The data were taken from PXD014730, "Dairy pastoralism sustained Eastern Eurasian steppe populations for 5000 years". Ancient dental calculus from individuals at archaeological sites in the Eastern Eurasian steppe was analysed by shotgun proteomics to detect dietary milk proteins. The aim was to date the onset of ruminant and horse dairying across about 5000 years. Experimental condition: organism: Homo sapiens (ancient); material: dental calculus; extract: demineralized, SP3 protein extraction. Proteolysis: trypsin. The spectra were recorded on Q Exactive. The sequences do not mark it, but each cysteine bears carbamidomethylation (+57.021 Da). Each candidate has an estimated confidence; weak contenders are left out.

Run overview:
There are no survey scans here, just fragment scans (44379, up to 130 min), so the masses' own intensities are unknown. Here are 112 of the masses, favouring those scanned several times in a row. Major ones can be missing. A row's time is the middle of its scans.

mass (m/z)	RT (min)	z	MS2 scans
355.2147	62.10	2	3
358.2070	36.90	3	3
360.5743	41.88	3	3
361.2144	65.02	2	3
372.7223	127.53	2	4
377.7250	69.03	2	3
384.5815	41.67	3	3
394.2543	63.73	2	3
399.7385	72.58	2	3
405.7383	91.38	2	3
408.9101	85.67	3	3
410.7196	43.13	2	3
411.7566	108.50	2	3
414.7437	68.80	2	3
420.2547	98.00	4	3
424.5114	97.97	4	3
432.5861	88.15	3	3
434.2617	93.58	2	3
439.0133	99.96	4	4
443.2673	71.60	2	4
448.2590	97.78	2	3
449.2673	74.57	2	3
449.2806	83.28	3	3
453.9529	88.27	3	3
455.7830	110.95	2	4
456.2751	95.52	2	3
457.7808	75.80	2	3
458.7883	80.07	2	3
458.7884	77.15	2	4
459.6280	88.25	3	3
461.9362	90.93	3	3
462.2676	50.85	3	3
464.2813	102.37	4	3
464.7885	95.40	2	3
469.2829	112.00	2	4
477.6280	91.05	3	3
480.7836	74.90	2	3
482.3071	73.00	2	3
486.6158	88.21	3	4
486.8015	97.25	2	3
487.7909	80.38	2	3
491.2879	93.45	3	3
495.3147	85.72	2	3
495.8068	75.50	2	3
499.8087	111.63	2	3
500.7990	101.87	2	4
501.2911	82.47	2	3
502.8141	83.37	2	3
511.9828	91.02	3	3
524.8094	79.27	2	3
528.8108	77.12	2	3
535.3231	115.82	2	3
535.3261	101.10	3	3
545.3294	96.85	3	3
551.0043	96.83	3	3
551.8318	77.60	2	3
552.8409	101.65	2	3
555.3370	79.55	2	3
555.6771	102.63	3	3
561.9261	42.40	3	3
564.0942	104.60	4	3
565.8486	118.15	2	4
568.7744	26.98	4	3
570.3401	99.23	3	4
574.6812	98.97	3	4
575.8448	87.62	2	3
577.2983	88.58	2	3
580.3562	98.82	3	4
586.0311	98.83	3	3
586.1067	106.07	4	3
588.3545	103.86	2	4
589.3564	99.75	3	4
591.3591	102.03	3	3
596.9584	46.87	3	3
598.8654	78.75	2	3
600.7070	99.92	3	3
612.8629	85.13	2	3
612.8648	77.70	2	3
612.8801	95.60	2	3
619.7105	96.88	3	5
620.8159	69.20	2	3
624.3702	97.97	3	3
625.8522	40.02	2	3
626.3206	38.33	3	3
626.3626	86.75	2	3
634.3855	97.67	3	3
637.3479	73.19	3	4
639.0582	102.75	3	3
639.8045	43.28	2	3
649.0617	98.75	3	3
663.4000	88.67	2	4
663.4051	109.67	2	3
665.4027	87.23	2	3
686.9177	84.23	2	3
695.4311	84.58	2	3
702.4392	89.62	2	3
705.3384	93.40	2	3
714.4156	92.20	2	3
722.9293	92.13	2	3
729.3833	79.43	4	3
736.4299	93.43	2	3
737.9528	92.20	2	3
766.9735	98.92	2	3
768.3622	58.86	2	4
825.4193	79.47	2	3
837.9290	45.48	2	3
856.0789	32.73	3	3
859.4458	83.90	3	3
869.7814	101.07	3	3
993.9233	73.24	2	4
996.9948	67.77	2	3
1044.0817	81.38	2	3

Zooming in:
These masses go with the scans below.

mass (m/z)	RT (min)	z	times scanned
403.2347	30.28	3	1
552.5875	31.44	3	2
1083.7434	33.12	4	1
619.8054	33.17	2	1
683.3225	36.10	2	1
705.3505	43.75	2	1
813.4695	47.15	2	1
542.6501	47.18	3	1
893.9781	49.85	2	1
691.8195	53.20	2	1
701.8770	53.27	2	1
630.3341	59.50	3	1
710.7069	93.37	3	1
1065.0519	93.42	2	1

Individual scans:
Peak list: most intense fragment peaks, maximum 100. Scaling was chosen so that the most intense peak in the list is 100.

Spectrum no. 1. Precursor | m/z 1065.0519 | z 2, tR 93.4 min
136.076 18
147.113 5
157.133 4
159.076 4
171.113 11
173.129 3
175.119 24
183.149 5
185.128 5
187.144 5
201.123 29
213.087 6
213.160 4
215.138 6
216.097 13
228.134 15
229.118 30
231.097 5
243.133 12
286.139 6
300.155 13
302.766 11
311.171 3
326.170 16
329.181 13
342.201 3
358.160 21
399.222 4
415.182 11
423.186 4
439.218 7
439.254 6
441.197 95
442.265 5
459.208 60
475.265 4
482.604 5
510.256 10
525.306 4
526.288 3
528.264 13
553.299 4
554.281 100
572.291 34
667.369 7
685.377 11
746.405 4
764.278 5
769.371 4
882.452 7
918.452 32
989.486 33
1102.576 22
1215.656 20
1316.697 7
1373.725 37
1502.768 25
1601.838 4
Proposed peptides:
1. EVLDAVEGTLIAGDETLLDR (99%)
Assignments:
459.208: int. DETL
1373.725: y13
989.486: y9
918.452: y8
229.118: b2
201.123: a2
1502.768: y14
175.119: y1
1102.576: y10
1215.656: y11
528.264: b5
300.155: int. LDA
415.182: int. DAVE
510.256: b5-H2O
439.218: b4-H2O
1316.697: y12
286.139: int. DAV
1601.838: y15
746.405: y6
399.222: int. VLDA
342.201: b3

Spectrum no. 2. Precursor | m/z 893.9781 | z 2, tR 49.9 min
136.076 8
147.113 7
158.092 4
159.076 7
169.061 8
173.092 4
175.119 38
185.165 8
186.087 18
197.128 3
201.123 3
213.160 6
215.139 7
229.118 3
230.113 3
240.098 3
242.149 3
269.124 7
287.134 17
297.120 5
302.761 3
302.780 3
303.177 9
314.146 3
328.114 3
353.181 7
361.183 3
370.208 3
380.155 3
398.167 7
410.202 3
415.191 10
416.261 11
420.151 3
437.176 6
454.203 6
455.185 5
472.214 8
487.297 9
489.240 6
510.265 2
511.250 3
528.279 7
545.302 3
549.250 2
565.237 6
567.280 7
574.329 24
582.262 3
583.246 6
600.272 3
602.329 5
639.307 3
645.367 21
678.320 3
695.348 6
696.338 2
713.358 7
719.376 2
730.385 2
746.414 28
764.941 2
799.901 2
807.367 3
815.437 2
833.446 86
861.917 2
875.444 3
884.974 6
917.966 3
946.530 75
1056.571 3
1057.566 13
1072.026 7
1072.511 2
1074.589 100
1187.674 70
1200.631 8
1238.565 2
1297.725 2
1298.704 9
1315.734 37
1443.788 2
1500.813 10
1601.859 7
Proposed peptides:
1. GQTGQQLQLSTASALQR (99%)
Assignments:
1074.589: y10
833.446: y8
946.530: y9
1187.674: y11
175.119: y1
1315.734: y12
746.414: y7
574.329: y5
645.367: y6
186.087: b2
287.134: b3
1057.566: y10-NH3
416.261: y3
1500.813: y14
415.191: int. QTGQ
303.177: y2
487.297: y4
1298.704: y12-NH3
472.214: b5
169.061: b2-NH3
159.076: int. TG
269.124: b3-H2O
713.358: b7
1601.859: y15
884.974: parent-H2O(2+)
695.348: b7-H2O
454.203: b5-H2O
583.246: b6-NH3
455.185: b5-NH3
173.092: int. TA
158.092: a2
201.123: int. LS
370.208: int. QQL
242.149: int. QL
314.146: int. GQQ
230.113: int. QT
1056.571: y10-H2O
582.262: b6-H2O
600.272: b6
815.437: y8-H2O
1443.788: y13
1297.725: y12-H2O

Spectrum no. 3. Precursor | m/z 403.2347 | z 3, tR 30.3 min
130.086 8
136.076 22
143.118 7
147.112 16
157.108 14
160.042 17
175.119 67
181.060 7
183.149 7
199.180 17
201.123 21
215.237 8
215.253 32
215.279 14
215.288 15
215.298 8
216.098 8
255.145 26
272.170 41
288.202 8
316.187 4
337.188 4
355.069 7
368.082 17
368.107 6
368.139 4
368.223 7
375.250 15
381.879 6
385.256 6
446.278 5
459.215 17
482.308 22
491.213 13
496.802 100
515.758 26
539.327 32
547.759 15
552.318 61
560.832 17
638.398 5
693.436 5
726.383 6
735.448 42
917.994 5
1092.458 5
Proposed peptides:
1. SQTRPVGPIPR (99%)
Assignments:
496.802: y9(2+)
175.119: y1
552.318: y10-NH3(2+)
735.448: y7
272.170: y2
539.327: y5
255.145: y2-NH3
482.308: y4
560.832: y10(2+)
157.108: y1-H2O
216.098: b2
368.223: y7(2+)
385.256: y3
726.383: b7
446.278: y8(2+)
638.398: y6

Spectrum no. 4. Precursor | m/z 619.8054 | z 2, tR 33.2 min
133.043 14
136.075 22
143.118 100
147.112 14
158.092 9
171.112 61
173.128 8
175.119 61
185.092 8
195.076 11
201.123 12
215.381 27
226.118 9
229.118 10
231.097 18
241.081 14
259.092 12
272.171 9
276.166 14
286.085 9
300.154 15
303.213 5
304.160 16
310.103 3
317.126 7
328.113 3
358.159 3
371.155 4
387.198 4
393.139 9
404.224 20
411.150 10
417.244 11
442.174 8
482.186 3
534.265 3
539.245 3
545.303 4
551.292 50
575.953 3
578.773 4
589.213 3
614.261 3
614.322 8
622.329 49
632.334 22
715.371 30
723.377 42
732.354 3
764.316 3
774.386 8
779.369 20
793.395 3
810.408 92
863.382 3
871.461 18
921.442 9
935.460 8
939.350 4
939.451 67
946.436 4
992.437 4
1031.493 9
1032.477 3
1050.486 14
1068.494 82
Proposed peptides:
1. AVEESTAFQTR (99%)
Assignments:
143.118: a2
810.408: y7
1068.494: y9
939.451: y8
175.119: y1
171.112: b2
551.292: y4
622.329: y5
723.377: y6
404.224: y3
231.097: int. EE-CO
300.154: b3
1050.486: y9-H2O
241.081: int. EE-H2O
276.166: y2
201.123: int. VE-CO
259.092: int. EE
229.118: int. VE
158.092: y1-NH3
921.442: y8-H2O
387.198: y3-NH3
534.265: y4-NH3
358.159: int. VEE

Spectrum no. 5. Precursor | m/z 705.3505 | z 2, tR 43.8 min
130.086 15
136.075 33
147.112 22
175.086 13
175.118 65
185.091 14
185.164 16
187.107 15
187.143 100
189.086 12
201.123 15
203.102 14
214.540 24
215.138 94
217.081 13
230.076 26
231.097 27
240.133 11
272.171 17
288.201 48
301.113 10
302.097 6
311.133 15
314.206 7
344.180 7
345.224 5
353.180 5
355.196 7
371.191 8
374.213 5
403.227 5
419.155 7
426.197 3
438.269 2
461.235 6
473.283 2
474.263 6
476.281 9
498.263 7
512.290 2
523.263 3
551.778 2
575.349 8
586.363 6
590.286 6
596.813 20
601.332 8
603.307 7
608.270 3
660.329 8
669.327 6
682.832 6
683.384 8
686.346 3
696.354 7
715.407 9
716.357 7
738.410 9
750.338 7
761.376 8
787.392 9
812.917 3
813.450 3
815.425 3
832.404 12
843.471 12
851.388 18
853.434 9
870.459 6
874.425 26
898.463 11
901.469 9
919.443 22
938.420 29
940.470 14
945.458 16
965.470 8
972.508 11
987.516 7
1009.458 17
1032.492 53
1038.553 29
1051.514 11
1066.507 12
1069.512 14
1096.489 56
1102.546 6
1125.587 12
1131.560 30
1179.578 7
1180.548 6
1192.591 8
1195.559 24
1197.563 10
Proposed peptides:
1. TLVSASTM[+15.9949]EADLR (99%)
Assignments:
187.143: a2
215.138: b2
175.118: y1
1096.489: y10
1032.492: y10-CH4SO
288.201: y2
1131.560: y11-CH4SO
938.420: y8
874.425: y8-CH4SO
1195.559: y11
851.388: y7
1009.458: y9
945.458: y9-CH4SO
787.392: y7-CH4SO
314.206: b3
750.338: y6
603.307: y5
474.263: y4
403.227: y3
686.346: y6-CH4SO
426.197: y7(2+)

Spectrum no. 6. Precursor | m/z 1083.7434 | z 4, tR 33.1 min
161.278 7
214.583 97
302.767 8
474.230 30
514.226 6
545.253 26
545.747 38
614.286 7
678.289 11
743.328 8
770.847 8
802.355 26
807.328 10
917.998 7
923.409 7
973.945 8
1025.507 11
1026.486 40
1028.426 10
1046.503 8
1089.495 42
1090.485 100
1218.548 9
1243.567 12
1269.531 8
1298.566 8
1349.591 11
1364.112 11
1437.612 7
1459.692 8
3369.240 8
Proposed peptides: none found

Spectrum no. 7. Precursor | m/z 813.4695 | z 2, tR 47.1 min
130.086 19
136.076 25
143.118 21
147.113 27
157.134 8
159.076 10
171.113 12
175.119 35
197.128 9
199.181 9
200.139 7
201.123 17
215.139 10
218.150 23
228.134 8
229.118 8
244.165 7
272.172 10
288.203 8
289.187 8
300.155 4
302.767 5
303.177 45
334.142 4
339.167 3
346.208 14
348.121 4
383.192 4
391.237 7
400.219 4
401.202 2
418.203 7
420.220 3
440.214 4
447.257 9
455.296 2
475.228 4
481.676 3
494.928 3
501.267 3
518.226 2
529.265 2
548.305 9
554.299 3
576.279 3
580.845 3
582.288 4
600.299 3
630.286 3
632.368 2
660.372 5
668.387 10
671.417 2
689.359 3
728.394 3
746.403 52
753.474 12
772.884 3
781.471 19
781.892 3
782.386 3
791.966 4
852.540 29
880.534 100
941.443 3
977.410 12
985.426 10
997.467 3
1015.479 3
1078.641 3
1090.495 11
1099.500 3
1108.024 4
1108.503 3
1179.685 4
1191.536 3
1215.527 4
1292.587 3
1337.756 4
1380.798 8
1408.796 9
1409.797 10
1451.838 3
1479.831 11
Proposed peptides:
1. ARAAALNIVPTTTGAAK (99%)
Assignments:
880.534: b9
746.403: y8
852.540: a9
147.113: y1
218.150: y2
130.086: y1-NH3
781.471: b8
201.123: y2-NH3
346.208: y4
753.474: a8
1479.831: b16
1409.797: b15 M+1
668.387: b7
159.076: int. TG
548.305: y6
447.257: y5
1408.796: b15
197.128: int. VP
228.134: int. LN
1380.798: y15-H2O
289.187: y3
391.237: b8(2+)
200.139: y2-H2O
660.372: b14-H2O(2+)
1337.756: b14
300.155: int. PTT
1179.685: b12
728.394: y8-H2O
1451.838: a16
1078.641: b11
529.265: int. PTTTGA
401.202: int. PTTT

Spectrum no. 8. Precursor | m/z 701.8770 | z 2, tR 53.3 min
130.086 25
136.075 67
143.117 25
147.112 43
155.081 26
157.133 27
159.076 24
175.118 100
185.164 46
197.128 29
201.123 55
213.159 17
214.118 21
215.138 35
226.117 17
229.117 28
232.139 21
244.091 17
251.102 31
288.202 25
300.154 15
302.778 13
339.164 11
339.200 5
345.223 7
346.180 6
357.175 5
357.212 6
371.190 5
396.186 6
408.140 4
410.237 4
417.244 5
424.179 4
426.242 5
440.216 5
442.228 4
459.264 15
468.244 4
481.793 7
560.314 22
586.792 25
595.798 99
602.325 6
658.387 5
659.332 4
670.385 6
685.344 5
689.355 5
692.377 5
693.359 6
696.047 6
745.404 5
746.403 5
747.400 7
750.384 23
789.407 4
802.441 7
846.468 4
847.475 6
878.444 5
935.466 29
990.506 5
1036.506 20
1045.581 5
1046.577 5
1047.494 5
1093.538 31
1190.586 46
Proposed peptides:
1. LVPGTGQW[+3.9949]TLNGR (90%)
Assignments:
175.118: y1
595.798: y11(2+)
185.164: a2
1190.586: y11
215.138: int. TL
1093.538: y10
197.128: int. VP
935.466: y8
155.081: int. PG
586.792: y11-H2O(2+)
159.076: int. GT
750.384: y6
560.314: y5
232.139: y2
1036.506: y9
213.159: b2
459.264: y4
693.359: parent-NH3(2+)
346.180: y3
878.444: y7

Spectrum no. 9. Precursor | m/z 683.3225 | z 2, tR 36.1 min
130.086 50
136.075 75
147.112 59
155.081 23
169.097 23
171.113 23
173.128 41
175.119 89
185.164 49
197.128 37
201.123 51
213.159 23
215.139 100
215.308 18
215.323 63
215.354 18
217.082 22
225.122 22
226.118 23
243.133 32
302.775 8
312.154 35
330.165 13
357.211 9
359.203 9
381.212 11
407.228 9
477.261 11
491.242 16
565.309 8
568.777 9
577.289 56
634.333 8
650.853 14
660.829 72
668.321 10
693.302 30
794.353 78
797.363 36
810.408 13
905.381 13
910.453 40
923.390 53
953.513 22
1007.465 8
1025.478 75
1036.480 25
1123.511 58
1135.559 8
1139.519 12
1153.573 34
Proposed peptides:
1. ELSLETSDSQEK (98%)
Assignments:
215.139: a2
794.353: y7
147.112: y1
1123.511: y10
923.390: y8
130.086: y1-NH3
312.154: b3-H2O
243.133: b2
693.302: y6
1036.480: y9
225.122: b2-H2O
491.242: y4
905.381: y8-H2O
330.165: b3

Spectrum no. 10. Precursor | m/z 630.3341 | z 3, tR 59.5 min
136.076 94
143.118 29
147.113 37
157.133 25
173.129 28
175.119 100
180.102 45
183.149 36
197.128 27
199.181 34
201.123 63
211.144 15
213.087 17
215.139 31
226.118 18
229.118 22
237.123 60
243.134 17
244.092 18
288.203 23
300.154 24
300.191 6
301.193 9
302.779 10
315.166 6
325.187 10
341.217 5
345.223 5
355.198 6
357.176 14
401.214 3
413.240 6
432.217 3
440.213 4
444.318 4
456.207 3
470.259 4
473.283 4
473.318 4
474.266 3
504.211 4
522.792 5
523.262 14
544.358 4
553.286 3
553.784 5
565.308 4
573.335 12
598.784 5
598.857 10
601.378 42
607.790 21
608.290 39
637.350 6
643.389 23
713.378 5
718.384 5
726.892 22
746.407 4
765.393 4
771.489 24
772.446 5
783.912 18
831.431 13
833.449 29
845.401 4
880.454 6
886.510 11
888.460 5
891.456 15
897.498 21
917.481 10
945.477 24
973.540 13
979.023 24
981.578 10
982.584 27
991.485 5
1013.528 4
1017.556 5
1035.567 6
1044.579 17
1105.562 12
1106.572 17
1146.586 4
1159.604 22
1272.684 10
Proposed peptides:
1. LM[+15.9949]NEILDASN[+0.9840]GLGAAVKR (99%)
Assignments:
175.119: y1
601.378: y6
197.128: b2-CH4SO
771.489: y8
1159.604: y12
1044.579: y11
973.540: y10
886.510: y9
1272.684: y13
301.193: y6(2+)
888.460: y17(2+)
522.792: y11(2+)
845.401: b7
504.211: b4
473.318: y4
440.213: b4-CH4SO
544.358: y5

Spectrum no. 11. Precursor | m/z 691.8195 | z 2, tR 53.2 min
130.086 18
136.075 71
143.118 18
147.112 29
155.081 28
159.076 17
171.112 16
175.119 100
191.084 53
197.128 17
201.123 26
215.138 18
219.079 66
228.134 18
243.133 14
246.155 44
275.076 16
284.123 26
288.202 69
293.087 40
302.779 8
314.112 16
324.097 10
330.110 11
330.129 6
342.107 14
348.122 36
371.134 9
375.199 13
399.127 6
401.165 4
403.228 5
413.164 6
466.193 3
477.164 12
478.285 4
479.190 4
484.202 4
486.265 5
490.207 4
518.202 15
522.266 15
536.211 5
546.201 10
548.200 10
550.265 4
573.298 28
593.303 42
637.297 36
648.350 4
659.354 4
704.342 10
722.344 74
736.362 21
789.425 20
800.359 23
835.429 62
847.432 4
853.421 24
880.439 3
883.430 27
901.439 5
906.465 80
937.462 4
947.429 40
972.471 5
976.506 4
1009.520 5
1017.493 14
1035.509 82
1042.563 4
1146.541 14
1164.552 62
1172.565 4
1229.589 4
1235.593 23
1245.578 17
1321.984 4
Proposed peptides:
1. M[+15.9949]AEEAIEAFEAR (99%)
Assignments:
175.119: y1
1035.509: y9
906.465: y8
722.344: y6
219.079: b2
835.429: y7
1164.552: y10
191.084: a2
246.155: y2
593.303: y5
348.122: b3
155.081: b2-CH4SO
284.123: b3-CH4SO
1235.593: y11
215.138: int. IE-CO
522.266: y4
1146.541: y10-H2O
243.133: int. IE
1017.493: y9-H2O
375.199: y3
477.164: b4
330.110: b3-H2O
548.200: b5
413.164: b4-CH4SO
330.129: int. AEE
484.202: b5-CH4SO
401.165: int. AEEA

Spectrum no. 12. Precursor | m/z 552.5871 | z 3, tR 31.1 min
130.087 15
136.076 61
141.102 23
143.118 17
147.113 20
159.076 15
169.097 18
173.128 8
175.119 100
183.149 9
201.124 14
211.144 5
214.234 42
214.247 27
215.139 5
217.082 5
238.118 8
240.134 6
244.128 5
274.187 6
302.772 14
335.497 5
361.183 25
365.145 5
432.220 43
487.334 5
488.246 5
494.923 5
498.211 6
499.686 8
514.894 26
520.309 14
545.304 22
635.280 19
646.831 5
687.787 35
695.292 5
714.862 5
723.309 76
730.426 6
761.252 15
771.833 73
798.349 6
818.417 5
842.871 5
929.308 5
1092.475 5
Proposed peptides: no peptide assigned

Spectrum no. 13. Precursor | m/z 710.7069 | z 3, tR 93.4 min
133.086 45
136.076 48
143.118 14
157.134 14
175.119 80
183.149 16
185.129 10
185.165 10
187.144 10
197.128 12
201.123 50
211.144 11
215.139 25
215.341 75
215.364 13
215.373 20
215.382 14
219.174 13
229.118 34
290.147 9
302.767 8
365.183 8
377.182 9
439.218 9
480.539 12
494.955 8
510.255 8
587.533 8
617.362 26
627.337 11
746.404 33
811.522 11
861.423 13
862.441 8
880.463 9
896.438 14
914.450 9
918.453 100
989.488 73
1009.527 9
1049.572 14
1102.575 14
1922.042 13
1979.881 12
Proposed peptides:
1. EVLDAVEGTLIAGDETLLDR selected as M+1 (99%)
Assignments:
918.453: y8
175.119: y1
989.488: y9
201.123: a2
229.118: b2
746.404: y6
617.362: y5
215.139: int. TL
1102.575: y10
157.134: int. IA-CO
896.438: b9-H2O
197.128: int. TL-H2O
627.337: b6
185.129: int. IA
187.144: int. TL-CO
1009.527: b10-H2O
290.147: y2
439.218: b4-H2O
914.450: b9
510.255: b5-H2O

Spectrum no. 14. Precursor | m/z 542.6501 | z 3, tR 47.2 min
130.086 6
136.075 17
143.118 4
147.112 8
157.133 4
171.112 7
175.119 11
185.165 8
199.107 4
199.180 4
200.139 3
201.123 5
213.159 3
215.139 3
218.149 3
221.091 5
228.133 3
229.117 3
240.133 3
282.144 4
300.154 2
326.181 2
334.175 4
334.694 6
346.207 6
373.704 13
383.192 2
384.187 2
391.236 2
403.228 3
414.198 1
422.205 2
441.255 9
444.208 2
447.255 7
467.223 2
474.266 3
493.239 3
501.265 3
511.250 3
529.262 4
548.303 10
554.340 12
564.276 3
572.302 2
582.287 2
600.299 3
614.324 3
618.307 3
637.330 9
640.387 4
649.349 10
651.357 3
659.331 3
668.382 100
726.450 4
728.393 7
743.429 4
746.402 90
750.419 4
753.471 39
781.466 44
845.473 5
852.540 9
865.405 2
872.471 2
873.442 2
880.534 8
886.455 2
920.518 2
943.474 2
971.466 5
Same neutral mass as scan 7, at another charge and at about the same time. Shared peaks include that scan's b8(2+), b9, y1, y2, y4, y5, y6 and y8.
Proposed peptides:
1. ARAAALNIVPTTTGAAK (99%)
Assignments:
668.382: b7
746.402: y8
781.466: b8
753.471: a8
373.704: y8(2+)
554.340: b6
649.349: y7
548.303: y6
852.540: a9
441.255: b5
147.112: y1
185.165: int. IV-CO
880.534: b9
171.112: int. PT-CO
447.255: y5
728.393: y8-H2O
346.207: y4
334.694: b7(2+)
130.086: y1-NH3
201.123: y2-NH3
845.473: y9
640.387: a7
199.107: int. PT
282.144: int. PTT-H2O
529.262: int. PTTTGA
213.159: int. IV
218.149: y2
200.139: y2-H2O
651.357: b7-NH3
228.133: int. LN
300.154: int. PTT
391.236: b8(2+)
326.181: b7-NH3(2+)

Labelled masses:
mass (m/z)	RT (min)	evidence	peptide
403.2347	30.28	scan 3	SQTRPVGPIPR
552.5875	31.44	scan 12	no label
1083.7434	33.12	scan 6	no label
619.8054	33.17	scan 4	AVEESTAFQTR
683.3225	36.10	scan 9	ELSLETSDSQEK
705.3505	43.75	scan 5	TLVSASTM[+15.9949]EADLR
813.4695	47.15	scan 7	ARAAALNIVPTTTGAAK
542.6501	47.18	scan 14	ARAAALNIVPTTTGAAK
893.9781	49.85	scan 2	GQTGQQLQLSTASALQR
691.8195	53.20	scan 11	M[+15.9949]AEEAIEAFEAR
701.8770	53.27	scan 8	LVPGTGQW[+3.9949]TLNGR
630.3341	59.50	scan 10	LM[+15.9949]NEILDASN[+0.9840]GLGAAVKR
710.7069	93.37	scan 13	EVLDAVEGTLIAGDETLLDR selected as M+1
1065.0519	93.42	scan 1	EVLDAVEGTLIAGDETLLDR